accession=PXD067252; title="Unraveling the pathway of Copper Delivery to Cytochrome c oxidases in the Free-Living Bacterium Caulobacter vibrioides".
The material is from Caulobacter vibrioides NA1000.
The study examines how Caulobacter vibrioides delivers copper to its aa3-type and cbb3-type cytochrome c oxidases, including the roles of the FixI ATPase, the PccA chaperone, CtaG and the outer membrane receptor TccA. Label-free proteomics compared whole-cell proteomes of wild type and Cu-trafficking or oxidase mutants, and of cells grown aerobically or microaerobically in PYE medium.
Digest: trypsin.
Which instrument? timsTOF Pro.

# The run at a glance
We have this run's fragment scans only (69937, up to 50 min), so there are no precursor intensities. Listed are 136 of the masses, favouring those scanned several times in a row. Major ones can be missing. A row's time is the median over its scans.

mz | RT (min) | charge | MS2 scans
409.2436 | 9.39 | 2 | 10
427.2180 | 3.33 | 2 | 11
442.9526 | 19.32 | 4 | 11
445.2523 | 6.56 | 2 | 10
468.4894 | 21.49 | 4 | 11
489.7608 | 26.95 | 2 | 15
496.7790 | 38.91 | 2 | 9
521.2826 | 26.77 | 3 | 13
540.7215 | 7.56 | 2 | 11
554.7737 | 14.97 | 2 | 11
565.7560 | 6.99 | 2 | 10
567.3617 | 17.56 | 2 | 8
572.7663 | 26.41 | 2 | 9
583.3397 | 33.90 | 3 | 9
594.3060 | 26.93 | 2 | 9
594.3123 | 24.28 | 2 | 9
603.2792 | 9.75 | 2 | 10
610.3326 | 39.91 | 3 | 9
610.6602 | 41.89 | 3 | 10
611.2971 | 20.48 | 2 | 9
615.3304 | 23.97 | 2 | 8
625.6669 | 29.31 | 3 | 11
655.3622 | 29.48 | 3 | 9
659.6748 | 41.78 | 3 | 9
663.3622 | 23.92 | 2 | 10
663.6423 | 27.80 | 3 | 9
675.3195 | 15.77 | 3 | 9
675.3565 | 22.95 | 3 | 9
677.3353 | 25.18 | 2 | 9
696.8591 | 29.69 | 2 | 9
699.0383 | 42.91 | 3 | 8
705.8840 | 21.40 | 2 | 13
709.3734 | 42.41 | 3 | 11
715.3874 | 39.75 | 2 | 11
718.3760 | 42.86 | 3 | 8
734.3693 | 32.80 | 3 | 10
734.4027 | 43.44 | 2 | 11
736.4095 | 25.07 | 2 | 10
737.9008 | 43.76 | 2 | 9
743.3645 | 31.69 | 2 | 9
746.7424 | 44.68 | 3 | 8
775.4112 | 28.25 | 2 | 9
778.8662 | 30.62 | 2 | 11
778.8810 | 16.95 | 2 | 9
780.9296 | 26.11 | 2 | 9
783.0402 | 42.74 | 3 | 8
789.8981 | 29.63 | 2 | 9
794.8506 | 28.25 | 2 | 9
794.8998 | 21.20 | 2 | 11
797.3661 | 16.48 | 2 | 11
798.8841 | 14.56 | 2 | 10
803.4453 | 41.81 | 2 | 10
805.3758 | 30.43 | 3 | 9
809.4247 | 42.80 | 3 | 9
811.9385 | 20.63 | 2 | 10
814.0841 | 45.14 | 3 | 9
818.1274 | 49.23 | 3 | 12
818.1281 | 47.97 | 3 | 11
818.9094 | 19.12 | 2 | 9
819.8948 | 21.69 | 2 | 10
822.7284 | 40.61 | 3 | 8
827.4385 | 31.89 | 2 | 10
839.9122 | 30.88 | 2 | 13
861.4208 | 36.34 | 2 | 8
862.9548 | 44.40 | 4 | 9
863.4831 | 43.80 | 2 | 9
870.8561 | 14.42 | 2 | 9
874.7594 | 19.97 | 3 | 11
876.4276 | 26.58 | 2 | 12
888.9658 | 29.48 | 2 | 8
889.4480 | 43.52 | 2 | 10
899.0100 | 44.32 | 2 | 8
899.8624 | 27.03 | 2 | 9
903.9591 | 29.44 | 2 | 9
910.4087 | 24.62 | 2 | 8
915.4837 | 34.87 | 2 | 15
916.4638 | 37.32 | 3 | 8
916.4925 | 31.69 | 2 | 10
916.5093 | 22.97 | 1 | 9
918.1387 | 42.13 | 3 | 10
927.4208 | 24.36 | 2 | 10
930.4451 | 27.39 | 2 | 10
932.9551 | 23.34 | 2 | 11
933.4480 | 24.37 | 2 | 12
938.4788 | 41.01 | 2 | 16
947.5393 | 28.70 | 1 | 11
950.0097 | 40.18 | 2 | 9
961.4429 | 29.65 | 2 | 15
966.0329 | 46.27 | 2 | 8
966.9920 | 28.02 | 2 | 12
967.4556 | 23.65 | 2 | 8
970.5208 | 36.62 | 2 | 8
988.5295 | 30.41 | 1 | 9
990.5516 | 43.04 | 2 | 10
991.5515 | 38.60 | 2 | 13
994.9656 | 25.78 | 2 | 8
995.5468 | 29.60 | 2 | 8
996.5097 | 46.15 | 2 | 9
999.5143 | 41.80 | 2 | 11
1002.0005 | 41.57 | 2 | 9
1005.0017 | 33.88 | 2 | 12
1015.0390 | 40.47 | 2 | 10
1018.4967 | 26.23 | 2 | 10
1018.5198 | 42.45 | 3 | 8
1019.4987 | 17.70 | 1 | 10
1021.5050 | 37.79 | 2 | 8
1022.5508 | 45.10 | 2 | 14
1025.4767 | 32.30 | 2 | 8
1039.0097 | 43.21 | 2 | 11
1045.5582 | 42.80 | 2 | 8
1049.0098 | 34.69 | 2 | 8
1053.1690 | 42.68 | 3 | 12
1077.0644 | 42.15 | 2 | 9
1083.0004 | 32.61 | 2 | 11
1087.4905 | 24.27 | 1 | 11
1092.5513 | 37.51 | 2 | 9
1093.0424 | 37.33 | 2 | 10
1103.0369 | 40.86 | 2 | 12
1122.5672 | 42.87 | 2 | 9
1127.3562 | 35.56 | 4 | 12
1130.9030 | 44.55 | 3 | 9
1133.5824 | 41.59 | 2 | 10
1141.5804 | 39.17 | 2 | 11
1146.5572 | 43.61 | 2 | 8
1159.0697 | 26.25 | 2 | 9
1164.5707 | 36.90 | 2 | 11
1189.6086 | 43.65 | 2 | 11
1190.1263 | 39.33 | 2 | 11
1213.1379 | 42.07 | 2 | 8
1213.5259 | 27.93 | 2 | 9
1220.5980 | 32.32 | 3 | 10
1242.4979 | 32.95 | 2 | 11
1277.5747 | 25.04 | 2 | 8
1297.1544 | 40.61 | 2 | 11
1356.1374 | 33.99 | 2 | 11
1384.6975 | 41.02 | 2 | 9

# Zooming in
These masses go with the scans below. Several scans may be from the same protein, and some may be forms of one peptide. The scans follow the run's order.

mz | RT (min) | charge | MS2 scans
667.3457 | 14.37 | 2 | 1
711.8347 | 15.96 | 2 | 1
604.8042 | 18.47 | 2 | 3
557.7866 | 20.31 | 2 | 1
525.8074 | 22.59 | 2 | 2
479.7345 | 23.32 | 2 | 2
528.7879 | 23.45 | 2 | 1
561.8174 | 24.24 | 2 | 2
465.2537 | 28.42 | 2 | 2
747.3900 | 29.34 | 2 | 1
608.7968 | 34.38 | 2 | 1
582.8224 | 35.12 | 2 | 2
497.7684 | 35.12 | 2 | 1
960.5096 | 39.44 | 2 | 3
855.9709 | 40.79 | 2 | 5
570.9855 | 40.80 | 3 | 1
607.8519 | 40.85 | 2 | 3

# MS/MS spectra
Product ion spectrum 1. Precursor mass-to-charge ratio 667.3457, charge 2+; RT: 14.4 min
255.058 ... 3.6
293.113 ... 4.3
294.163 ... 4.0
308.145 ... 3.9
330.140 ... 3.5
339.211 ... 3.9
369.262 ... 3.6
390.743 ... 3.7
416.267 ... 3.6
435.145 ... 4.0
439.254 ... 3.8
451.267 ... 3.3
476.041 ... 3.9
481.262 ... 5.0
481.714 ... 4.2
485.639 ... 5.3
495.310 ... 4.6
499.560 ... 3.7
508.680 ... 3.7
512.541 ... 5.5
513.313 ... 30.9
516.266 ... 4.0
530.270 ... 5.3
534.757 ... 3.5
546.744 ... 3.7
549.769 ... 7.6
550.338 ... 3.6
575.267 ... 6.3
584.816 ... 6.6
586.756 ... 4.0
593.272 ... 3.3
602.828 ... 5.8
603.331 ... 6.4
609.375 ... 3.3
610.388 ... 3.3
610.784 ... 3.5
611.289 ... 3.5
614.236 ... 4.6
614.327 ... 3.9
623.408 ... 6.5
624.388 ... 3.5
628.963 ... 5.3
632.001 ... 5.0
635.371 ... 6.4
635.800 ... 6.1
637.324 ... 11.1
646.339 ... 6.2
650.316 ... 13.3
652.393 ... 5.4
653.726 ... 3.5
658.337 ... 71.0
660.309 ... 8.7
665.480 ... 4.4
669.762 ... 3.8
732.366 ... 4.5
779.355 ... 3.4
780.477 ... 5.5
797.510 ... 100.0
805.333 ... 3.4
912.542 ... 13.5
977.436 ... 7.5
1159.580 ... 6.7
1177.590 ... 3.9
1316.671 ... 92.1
Sequence: EYEDKRPLQR - 0.99
Source protein: Glutathione S-transferase (CCNA_01376, A0A0H3C976)
Peaks accounted for:
  416.267 y3
  513.313 y4
  797.510 y6
  912.542 y7
  602.828 y9(2+)
  293.113 b2
  516.266 b8(2+)
  1159.580 b9
  652.393 y5-NH3
  780.477 y6-NH3
  390.743 y6-NH3(2+)
  658.337 precursor-H2O(2+)
  603.331 y9(2+) M+1

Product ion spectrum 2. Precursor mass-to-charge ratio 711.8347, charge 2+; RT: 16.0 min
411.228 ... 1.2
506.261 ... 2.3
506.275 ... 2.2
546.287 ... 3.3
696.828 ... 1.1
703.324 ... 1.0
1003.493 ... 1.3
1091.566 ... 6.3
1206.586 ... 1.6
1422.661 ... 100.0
Sequence: SQ(+0.98)DAAESARPYAR - 0.80 / SQDAAESARPYAR as its M+1 isotope - 0.05
The extra dalton could be deamidation or an isotope peak.
Source protein: ATP synthase gamma chain (atpG, B8H5I1)
Fragments explained for the first candidate:
  506.275 y4
  1091.566 y10
  546.287 y10(2+)
  1206.586 y11
  1003.493 y9-NH3
  703.324 precursor-NH3(2+)
  1422.661 precursor

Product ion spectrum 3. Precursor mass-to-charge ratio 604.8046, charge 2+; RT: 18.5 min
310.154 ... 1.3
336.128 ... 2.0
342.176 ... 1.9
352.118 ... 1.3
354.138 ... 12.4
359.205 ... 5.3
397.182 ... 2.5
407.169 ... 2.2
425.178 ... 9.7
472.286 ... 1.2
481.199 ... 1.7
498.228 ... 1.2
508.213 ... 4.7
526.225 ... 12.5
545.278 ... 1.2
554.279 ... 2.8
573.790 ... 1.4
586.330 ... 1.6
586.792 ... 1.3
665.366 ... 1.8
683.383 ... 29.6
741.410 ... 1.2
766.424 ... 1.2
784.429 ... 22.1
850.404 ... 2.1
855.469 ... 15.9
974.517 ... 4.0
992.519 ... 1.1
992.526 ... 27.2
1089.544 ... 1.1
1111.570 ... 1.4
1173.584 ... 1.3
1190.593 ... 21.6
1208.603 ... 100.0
Sequence: TDHATPNLPSR - 0.99
Source protein: Bleomycin resistance protein (CCNA_02873, A0A0H3CA71)
Peaks accounted for:
  359.205 y3
  472.286 y4
  586.330 y5
  683.383 y6
  784.429 y7
  855.469 y8
  992.526 y9
  554.279 y10(2+)
  354.138 b3
  425.178 b4
  526.225 b5
  850.404 b8
  342.176 y3-NH3
  665.366 y6-H2O
  766.424 y7-H2O
  974.517 y9-H2O
  1089.544 y10-H2O
  545.278 y10-H2O(2+)
  336.128 b3-H2O
  407.169 b4-H2O
  508.213 b5-H2O
  397.182 a4
  498.228 a5
  1208.603 precursor

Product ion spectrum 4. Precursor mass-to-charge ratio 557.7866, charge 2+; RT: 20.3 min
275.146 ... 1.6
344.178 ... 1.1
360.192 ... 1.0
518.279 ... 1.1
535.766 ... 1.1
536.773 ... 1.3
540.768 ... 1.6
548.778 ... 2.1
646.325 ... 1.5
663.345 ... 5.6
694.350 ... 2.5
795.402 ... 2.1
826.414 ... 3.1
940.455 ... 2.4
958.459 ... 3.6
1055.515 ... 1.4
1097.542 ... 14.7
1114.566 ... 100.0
Sequence: RYTLEYNR - 0.99
Source protein: ATP synthase gamma chain (atpG, B8H5I1)
Peaks accounted for:
  694.350 y5
  795.402 y6
  958.459 y7
  663.345 b5
  826.414 b6
  940.455 b7
  646.325 b5-NH3
  548.778 precursor-H2O(2+)
  1114.566 precursor

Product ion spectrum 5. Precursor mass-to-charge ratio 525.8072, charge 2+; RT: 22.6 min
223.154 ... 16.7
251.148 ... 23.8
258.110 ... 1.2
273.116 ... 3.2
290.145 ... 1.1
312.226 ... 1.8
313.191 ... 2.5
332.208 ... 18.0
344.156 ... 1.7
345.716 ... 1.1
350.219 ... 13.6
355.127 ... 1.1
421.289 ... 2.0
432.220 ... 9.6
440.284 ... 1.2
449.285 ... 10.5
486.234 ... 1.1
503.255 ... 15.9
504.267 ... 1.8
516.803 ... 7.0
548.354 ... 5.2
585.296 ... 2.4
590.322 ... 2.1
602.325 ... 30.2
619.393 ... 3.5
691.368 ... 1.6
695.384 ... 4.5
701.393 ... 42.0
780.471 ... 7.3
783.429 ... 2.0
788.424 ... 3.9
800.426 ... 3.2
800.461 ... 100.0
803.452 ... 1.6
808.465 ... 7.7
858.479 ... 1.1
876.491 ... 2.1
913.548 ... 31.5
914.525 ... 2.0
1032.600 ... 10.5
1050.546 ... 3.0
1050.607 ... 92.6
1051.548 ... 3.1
Sequence: HLVVVAAADR - 0.99
Source protein: ATP synthase gamma chain (atpG, B8H5I1)
Peaks accounted for:
  290.145 y2
  432.220 y4
  503.255 y5
  602.325 y6
  701.393 y7
  800.461 y8
  913.548 y9
  251.148 b2
  350.219 b3
  449.285 b4
  548.354 b5
  619.393 b6
  345.716 b7(2+)
  876.491 b9
  273.116 y2-NH3
  344.156 y3-NH3
  486.234 y5-NH3
  585.296 y6-NH3
  783.429 y8-NH3
  332.208 b3-H2O
  858.479 b9-H2O
  223.154 a2
  421.289 a4
  516.803 precursor-H2O(2+)
  1050.607 precursor
  258.110 internal AAD
  312.226 internal LVV

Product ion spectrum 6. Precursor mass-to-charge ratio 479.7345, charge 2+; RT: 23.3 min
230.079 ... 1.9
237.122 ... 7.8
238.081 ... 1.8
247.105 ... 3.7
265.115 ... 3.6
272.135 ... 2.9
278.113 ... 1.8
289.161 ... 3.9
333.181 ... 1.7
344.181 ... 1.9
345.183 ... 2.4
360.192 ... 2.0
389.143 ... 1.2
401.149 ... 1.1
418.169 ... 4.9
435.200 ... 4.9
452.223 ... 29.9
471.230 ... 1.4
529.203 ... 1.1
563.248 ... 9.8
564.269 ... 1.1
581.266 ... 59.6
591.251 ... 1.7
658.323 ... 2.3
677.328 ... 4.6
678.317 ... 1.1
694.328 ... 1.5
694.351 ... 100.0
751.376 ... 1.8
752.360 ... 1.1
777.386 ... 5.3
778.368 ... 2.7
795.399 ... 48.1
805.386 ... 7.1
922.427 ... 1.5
Sequence: YTLEYNR - 0.99
Source protein: ATP synthase gamma chain (atpG, B8H5I1)
Peaks accounted for:
  289.161 y2
  452.223 y3
  581.266 y4
  694.351 y5
  795.399 y6
  265.115 b2
  272.135 y2-NH3
  435.200 y3-NH3
  563.248 y4-H2O
  677.328 y5-NH3
  777.386 y6-H2O
  778.368 y6-NH3
  247.105 b2-H2O
  360.192 b3-H2O
  237.122 a2
  278.113 internal YN
  344.181 internal TLE

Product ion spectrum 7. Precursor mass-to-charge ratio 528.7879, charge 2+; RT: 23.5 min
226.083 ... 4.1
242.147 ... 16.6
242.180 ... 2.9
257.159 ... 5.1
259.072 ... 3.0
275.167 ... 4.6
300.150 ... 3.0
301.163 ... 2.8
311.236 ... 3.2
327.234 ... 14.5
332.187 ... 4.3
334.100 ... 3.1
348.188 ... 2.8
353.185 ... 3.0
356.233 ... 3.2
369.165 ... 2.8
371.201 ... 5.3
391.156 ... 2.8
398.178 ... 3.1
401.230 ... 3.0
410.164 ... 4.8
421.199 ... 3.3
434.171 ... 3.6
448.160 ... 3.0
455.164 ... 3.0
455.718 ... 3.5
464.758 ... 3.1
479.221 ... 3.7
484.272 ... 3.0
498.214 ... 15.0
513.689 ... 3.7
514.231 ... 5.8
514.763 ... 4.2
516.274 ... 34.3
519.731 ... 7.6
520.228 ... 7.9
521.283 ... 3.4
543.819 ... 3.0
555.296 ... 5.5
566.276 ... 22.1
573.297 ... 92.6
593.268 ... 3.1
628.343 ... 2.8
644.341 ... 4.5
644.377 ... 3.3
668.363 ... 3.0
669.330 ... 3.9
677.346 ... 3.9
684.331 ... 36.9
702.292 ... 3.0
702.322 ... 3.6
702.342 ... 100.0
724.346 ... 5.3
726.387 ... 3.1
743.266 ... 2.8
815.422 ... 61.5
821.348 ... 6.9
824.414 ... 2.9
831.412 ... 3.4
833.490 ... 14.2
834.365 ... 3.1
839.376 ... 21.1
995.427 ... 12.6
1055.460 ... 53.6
Sequence: GALIEGPSGAGK - 0.99
Source protein: Serine kinase/phosphatase HprK (hprK, A0A0H3C5G7)
Peaks accounted for:
  275.167 y3
  332.187 y4
  516.274 y6
  573.297 y7
  702.342 y8
  815.422 y9
  464.758 y10(2+)
  242.147 b3
  484.272 b5
  257.159 y3-H2O
  555.296 y7-H2O
  684.331 y8-H2O

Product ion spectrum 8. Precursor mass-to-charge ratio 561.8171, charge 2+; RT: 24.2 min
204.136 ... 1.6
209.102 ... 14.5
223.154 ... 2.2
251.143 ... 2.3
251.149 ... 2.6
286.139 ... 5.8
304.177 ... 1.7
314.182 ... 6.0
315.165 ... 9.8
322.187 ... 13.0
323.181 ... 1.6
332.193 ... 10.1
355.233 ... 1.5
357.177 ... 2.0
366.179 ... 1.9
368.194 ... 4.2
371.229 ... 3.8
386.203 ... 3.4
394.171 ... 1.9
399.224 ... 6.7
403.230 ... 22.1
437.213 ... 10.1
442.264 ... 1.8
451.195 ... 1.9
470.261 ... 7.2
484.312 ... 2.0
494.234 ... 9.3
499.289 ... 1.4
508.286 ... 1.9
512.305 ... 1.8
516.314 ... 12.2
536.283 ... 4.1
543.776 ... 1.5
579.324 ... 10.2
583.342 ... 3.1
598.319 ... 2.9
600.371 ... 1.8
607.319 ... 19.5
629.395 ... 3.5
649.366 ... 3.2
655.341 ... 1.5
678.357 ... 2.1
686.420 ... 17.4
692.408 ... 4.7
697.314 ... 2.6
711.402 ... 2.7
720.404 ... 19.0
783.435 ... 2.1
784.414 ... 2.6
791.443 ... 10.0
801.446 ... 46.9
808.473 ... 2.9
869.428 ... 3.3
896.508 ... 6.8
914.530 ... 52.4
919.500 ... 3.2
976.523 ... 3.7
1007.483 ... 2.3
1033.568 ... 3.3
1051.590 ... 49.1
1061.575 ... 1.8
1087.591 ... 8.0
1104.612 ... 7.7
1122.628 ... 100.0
Sequence: AHIDGLIAQGK - 0.99
Source protein: ATP synthase gamma chain (atpG, B8H5I1)
Peaks accounted for:
  204.136 y2
  332.193 y3
  403.230 y4
  516.314 y5
  629.395 y6
  686.420 y7
  801.446 y8
  914.530 y9
  1051.590 y10
  209.102 b2
  322.187 b3
  437.213 b4
  494.234 b5
  607.319 b6
  720.404 b7
  791.443 b8
  919.500 b9
  976.523 b10
  314.182 y3-H2O
  315.165 y3-NH3
  386.203 y4-NH3
  499.289 y5-NH3
  783.435 y8-H2O
  784.414 y8-NH3
  304.177 b3-H2O
  579.324 a6
  692.408 a7
  1122.628 precursor
  223.154 internal HI-CO
  251.149 internal HI
  286.139 internal IDG
  355.233 internal GLIA
  366.179 internal HID
  399.224 internal IDGL

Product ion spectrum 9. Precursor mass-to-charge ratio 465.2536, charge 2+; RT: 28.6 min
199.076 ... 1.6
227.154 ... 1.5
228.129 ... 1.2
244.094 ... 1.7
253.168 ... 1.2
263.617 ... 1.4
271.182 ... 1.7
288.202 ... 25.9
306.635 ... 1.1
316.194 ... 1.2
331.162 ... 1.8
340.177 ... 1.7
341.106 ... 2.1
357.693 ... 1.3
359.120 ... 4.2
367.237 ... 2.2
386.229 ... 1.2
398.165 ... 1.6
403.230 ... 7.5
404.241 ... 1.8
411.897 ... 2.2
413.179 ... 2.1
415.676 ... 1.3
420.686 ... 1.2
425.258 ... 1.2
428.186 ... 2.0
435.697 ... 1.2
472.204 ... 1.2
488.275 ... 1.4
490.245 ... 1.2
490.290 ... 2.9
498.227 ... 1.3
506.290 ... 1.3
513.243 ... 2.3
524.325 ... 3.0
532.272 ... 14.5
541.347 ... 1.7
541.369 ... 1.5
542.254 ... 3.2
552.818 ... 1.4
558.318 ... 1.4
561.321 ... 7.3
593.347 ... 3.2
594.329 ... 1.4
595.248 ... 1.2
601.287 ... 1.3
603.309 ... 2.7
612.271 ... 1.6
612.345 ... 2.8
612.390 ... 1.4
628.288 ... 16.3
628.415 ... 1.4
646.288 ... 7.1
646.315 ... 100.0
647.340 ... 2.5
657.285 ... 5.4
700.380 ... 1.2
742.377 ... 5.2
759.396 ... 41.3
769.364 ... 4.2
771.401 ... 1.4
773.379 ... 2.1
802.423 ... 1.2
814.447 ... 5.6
Sequence: unidentified

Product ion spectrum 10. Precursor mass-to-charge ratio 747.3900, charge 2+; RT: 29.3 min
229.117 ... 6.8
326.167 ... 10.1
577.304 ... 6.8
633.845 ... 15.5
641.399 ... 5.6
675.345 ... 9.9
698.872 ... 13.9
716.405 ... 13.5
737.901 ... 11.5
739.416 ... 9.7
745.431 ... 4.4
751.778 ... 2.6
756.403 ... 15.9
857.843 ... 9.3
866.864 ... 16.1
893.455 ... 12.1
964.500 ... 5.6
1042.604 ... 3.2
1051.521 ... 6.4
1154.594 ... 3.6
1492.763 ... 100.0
Sequence: VEITSAHYAAIYR - 0.90
Source protein: Alpha-1,2-mannosidase (CCNA_00610, A0A0H3C5V0)
Peaks accounted for:
  756.403 y6
  893.455 y7
  964.500 y8
  1051.521 y9
  229.117 b2

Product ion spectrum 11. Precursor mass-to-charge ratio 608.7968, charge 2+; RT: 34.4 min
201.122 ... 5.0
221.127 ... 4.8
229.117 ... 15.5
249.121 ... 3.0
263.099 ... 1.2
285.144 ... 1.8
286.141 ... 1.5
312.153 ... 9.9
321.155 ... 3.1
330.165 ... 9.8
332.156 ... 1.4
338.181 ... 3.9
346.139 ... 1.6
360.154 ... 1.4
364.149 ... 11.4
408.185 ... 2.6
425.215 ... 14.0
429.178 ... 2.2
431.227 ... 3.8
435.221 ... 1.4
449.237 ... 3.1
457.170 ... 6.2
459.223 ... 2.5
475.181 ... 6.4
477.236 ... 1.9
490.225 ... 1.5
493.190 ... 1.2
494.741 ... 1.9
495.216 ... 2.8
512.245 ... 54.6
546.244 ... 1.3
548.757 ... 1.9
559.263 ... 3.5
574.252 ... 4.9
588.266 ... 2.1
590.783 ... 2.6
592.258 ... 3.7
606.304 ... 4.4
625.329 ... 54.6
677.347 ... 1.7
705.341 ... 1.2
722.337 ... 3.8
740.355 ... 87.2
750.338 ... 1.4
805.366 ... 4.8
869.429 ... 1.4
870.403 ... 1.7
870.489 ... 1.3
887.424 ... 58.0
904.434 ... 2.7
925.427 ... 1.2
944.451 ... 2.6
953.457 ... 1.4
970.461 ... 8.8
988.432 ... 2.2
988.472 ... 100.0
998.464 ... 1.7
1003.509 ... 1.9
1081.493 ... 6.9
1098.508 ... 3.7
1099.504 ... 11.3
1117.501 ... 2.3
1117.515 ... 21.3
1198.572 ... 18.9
Sequence: VETFDLSSYR - 0.99
Source protein: ATP synthase gamma chain (atpG, B8H5I1)
Peaks accounted for:
  338.181 y2
  425.215 y3
  512.245 y4
  625.329 y5
  740.355 y6
  887.424 y7
  988.472 y8
  494.741 y8(2+)
  1117.515 y9
  559.263 y9(2+)
  229.117 b2
  330.165 b3
  477.236 b4
  592.258 b5
  705.341 b6
  321.155 y2-NH3
  408.185 y3-NH3
  495.216 y4-NH3
  722.337 y6-H2O
  869.429 y7-H2O
  870.403 y7-NH3
  970.461 y8-H2O
  1099.504 y9-H2O
  312.153 b3-H2O
  459.223 b4-H2O
  574.252 b5-H2O
  201.122 a2
  449.237 a4
  677.347 a6
  221.127 internal TF-CO
  249.121 internal TF
  263.099 internal FD
  346.139 internal TFD-H2O
  364.149 internal TFD
  493.190 internal ETFD

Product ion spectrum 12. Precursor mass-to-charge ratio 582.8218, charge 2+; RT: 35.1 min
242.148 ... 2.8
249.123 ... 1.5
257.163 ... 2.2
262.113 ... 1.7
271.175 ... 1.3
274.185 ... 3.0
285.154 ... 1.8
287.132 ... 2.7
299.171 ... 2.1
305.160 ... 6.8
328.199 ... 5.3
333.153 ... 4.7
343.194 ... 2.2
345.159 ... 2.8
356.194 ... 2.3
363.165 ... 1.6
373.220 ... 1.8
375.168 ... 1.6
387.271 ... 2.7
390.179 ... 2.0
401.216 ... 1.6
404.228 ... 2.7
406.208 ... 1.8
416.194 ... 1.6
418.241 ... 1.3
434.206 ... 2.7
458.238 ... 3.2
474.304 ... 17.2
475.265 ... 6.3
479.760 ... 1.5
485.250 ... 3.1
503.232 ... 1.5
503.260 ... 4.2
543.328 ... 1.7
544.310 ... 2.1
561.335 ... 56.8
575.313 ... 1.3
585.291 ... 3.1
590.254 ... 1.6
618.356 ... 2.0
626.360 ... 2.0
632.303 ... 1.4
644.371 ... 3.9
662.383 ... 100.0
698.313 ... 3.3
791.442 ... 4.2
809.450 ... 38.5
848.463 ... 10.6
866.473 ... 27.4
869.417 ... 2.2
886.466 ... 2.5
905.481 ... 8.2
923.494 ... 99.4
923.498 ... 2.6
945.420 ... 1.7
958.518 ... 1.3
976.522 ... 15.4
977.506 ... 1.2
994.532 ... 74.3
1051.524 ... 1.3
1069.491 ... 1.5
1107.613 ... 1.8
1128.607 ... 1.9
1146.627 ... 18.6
Sequence: GLAGGFTSSIVR - 0.99
Source protein: ATP synthase gamma chain (atpG, B8H5I1)
Peaks accounted for:
  274.185 y2
  387.271 y3
  474.304 y4
  561.335 y5
  662.383 y6
  809.450 y7
  866.473 y8
  923.494 y9
  994.532 y10
  1107.613 y11
  242.148 b3
  299.171 b4
  356.194 b5
  503.260 b6
  257.163 y2-NH3
  543.328 y5-H2O
  544.310 y5-NH3
  644.371 y6-H2O
  791.442 y7-H2O
  848.463 y8-H2O
  905.481 y9-H2O
  976.522 y10-H2O
  977.506 y10-NH3
  485.250 b6-H2O
  271.175 a4
  328.199 a5
  475.265 a6
  249.123 internal FT
  333.153 internal AGGF
  363.165 internal GGFT

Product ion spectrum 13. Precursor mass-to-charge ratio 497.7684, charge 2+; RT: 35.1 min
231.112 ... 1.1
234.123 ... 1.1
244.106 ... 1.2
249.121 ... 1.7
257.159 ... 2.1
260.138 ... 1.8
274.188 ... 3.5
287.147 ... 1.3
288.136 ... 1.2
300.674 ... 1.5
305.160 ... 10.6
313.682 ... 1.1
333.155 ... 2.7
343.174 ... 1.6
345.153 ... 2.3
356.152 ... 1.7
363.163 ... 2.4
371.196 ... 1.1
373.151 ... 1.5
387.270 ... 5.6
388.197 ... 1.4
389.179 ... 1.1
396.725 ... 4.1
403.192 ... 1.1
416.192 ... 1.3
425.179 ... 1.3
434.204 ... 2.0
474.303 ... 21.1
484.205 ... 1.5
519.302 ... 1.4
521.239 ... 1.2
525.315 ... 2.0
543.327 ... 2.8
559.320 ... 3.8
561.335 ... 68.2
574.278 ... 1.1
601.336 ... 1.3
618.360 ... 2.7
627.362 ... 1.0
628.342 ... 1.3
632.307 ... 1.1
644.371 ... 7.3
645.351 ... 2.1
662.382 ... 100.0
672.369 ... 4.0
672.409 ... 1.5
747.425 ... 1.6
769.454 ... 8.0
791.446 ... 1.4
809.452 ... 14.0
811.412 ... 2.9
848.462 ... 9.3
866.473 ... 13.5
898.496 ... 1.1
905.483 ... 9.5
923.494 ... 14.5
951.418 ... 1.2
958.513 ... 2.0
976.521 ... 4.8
Against scan 12, this peptide measures about 170.11 Da lighter. Shared peaks include that scan's y2, y3, y4, y5, y6, y7, y8 and y9. Moved by the same mass: scan 12's b6 to 333.155 (b4 here).
Sequence: AGGFTSSIVR - 0.99
Source protein: ATP synthase gamma chain (atpG, B8H5I1)
Peaks accounted for:
  274.188 y2
  387.270 y3
  474.303 y4
  561.335 y5
  662.382 y6
  809.452 y7
  866.473 y8
  923.494 y9
  333.155 b4
  434.204 b5
  521.239 b6
  257.159 y2-NH3
  543.327 y5-H2O
  644.371 y6-H2O
  645.351 y6-NH3
  791.446 y7-H2O
  848.462 y8-H2O
  905.483 y9-H2O
  416.192 b5-H2O
  305.160 a4

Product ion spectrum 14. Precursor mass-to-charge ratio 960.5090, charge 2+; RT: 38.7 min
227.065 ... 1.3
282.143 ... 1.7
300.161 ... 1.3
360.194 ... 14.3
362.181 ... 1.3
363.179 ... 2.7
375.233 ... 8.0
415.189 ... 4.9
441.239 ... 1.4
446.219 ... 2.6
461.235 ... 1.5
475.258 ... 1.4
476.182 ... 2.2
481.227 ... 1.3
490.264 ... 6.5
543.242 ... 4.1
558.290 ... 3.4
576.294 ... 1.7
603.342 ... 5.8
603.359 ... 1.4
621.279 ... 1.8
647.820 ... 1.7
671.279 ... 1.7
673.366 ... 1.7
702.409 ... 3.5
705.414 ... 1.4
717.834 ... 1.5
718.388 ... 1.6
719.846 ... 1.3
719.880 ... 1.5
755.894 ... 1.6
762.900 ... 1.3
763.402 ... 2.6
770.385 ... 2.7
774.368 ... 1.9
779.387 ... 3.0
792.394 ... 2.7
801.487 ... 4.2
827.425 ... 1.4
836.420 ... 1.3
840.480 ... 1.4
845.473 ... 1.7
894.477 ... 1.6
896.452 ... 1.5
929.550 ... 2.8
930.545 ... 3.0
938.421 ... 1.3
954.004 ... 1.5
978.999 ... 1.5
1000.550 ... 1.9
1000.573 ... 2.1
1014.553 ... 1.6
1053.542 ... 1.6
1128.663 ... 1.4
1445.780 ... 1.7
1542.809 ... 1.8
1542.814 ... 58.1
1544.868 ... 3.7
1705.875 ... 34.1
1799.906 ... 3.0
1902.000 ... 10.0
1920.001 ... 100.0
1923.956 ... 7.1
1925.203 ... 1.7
Sequence: LTYPTTDQAQVVLDVTR - 0.99
Source protein: Alpha-1,2-mannosidase (CCNA_00610, A0A0H3C5V0)
Peaks accounted for:
  375.233 y3
  490.264 y4
  603.342 y5
  702.409 y6
  801.487 y7
  929.550 y8
  1000.573 y9
  1445.780 y13
  1542.814 y14
  1705.875 y15
  475.258 b4
  576.294 b5
  762.900 y14-H2O(2+)
  763.402 y14-NH3(2+)
  360.194 b3-H2O
  558.290 b5-H2O
  774.368 b7-H2O
  1920.001 precursor
  543.242 internal PTTDQ

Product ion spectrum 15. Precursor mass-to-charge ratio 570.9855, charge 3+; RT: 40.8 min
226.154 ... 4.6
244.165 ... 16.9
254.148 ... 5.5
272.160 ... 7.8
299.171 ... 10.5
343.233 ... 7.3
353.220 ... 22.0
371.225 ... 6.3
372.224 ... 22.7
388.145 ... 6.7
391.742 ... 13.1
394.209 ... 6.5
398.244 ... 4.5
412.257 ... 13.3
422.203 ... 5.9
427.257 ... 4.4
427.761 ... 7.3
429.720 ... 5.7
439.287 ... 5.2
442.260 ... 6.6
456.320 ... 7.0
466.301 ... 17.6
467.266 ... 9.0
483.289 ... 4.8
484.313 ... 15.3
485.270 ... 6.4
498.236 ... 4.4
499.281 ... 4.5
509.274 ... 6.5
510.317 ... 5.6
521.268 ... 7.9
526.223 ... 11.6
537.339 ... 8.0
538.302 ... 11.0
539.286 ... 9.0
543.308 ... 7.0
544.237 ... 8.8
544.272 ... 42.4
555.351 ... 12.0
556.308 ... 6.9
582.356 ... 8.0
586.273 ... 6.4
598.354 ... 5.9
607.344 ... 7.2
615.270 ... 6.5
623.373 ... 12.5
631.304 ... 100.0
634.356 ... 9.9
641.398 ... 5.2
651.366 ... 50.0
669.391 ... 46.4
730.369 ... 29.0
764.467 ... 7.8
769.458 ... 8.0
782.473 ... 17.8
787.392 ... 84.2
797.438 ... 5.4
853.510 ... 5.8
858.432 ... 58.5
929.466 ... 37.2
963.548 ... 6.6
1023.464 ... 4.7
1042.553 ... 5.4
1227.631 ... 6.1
Sequence: LASVIANLAAGVSGDGAPK - 0.99
Source protein: ATP synthase gamma chain (atpG, B8H5I1)
Peaks accounted for:
  244.165 y2
  372.224 y4
  544.272 y6
  631.304 y7
  730.369 y8
  787.392 y9
  858.432 y10
  429.720 y10(2+)
  929.466 y11
  1042.553 y12
  1227.631 y14
  272.160 b3
  371.225 b4
  484.313 b5
  555.351 b6
  669.391 b7
  782.473 b8
  853.510 b9
  226.154 y2-H2O
  254.148 b3-H2O
  353.220 b4-H2O
  466.301 b5-H2O
  537.339 b6-H2O
  764.467 b8-H2O
  963.548 b11-H2O
  343.233 a4
  456.320 a5
  641.398 a7
  299.171 internal IAN
  412.257 internal IANL

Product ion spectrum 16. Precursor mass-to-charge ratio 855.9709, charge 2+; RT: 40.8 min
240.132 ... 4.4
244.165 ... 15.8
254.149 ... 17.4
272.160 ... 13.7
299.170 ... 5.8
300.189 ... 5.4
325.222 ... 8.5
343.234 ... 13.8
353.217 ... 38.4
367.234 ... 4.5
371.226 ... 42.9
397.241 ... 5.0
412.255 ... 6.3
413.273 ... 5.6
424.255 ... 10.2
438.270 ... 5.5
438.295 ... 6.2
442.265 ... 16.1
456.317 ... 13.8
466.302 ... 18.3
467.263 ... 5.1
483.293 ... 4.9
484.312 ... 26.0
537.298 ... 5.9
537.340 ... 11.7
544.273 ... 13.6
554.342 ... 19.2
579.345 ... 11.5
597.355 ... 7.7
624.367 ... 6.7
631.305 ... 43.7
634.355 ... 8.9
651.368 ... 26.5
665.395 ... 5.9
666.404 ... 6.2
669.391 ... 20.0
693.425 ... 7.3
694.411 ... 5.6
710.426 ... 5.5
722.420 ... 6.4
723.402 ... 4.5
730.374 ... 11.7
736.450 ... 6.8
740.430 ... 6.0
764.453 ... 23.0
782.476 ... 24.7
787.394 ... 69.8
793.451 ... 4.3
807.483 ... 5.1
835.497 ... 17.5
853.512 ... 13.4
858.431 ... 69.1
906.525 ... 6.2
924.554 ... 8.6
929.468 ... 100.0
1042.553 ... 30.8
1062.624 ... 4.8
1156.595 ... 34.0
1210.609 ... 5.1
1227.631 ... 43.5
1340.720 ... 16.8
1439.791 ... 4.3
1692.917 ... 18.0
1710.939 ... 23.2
The same neutral mass as scan 15, in a different charge state and at about the same time. The peaks in common include scan 15's y6, y7, y8, y9, y10, y11, y12 and y14.
Sequence: LASVIANLAAGVSGDGAPK - 0.99
Source protein: ATP synthase gamma chain (atpG, B8H5I1)
Peaks accounted for:
  244.165 y2
  544.273 y6
  631.305 y7
  730.374 y8
  787.394 y9
  858.431 y10
  929.468 y11
  1042.553 y12
  1156.595 y13
  1227.631 y14
  1340.720 y15
  1439.791 y16
  272.160 b3
  371.226 b4
  484.312 b5
  669.391 b7
  782.476 b8
  853.512 b9
  924.554 b10
  1210.609 y14-NH3
  254.149 b3-H2O
  353.217 b4-H2O
  466.302 b5-H2O
  537.340 b6-H2O
  835.497 b9-H2O
  1062.624 b12-H2O
  343.234 a4
  456.317 a5
  1710.939 precursor
  299.170 internal IAN
  300.189 internal SVI
  412.255 internal IANL

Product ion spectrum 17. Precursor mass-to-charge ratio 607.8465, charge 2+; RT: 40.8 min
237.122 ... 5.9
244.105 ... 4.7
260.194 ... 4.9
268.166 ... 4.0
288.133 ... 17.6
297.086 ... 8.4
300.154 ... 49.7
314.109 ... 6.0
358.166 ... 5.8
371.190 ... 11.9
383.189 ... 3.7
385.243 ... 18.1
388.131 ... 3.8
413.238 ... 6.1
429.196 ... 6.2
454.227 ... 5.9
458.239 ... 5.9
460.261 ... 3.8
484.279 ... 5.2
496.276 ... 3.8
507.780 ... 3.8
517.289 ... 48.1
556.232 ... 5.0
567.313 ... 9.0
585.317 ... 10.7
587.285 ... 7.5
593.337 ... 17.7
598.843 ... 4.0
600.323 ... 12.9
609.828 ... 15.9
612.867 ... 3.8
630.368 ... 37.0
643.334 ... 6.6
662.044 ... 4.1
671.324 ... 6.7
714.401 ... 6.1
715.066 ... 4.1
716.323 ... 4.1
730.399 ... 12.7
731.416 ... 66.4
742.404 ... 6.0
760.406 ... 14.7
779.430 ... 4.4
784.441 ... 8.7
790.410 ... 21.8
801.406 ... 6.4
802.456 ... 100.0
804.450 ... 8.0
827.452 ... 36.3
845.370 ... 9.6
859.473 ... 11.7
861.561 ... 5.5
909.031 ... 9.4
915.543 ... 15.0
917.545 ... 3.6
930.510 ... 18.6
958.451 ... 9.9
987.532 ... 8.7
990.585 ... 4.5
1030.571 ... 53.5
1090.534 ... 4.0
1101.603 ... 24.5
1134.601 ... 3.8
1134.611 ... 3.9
Sequence: IADIATLGWVR - 0.99
Source protein: Glutathione S-transferase (CCNA_01376, A0A0H3C976)
Peaks accounted for:
  460.261 y3
  517.289 y4
  630.368 y5
  731.416 y6
  802.456 y7
  915.543 y8
  1030.571 y9
  1101.603 y10
  300.154 b3
  413.238 b4
  484.279 b5
  585.317 b6
  714.401 y6-NH3
  784.441 y7-H2O
  567.313 b6-H2O
  385.243 a4
  598.843 precursor-H2O(2+)
  244.105 internal GW
  371.190 internal ADIA
  458.239 internal TLGW

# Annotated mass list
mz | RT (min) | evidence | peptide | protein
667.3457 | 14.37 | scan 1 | EYEDKRPLQR | Glutathione S-transferase (A0A0H3C976)
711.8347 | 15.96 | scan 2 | SQ(+0.98)DAAESARPYAR (uncertain) | atpG
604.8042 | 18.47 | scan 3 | TDHATPNLPSR | Bleomycin resistance protein (A0A0H3CA71)
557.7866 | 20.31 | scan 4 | RYTLEYNR | atpG
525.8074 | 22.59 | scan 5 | HLVVVAAADR | atpG
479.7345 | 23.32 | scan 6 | YTLEYNR | atpG
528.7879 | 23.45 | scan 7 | GALIEGPSGAGK | hprK
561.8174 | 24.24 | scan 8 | AHIDGLIAQGK | atpG
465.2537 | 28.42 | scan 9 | unassigned | -
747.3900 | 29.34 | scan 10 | VEITSAHYAAIYR | Alpha-1,2-mannosidase (A0A0H3C5V0)
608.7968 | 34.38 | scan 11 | VETFDLSSYR | atpG
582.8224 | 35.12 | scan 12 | GLAGGFTSSIVR | atpG
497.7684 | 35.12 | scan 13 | AGGFTSSIVR | atpG
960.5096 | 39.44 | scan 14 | LTYPTTDQAQVVLDVTR | Alpha-1,2-mannosidase (A0A0H3C5V0)
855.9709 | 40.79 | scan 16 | LASVIANLAAGVSGDGAPK | atpG
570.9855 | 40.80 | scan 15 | LASVIANLAAGVSGDGAPK | atpG
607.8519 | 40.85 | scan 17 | IADIATLGWVR | Glutathione S-transferase (A0A0H3C976)

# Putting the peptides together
- Scans 1 and 17: 2 peptides of Glutathione S-transferase (CCNA_01376, A0A0H3C976). These scans cover residues 143-152 and 181-191 of its 234 residues.
- Scans 2, 4, 5, 6, 8, 11, 12, 13, 15 and 16: 9 peptides of ATP synthase gamma chain (atpG, B8H5I1). These scans cover residues 35-47, 49-67, 78-99, 103-113, 137-146 and 264-271 of its 291 residues.
- Scans 10 and 14: 2 peptides of Alpha-1,2-mannosidase (CCNA_00610, A0A0H3C5V0). These scans cover residues 148-177 of its 867 residues.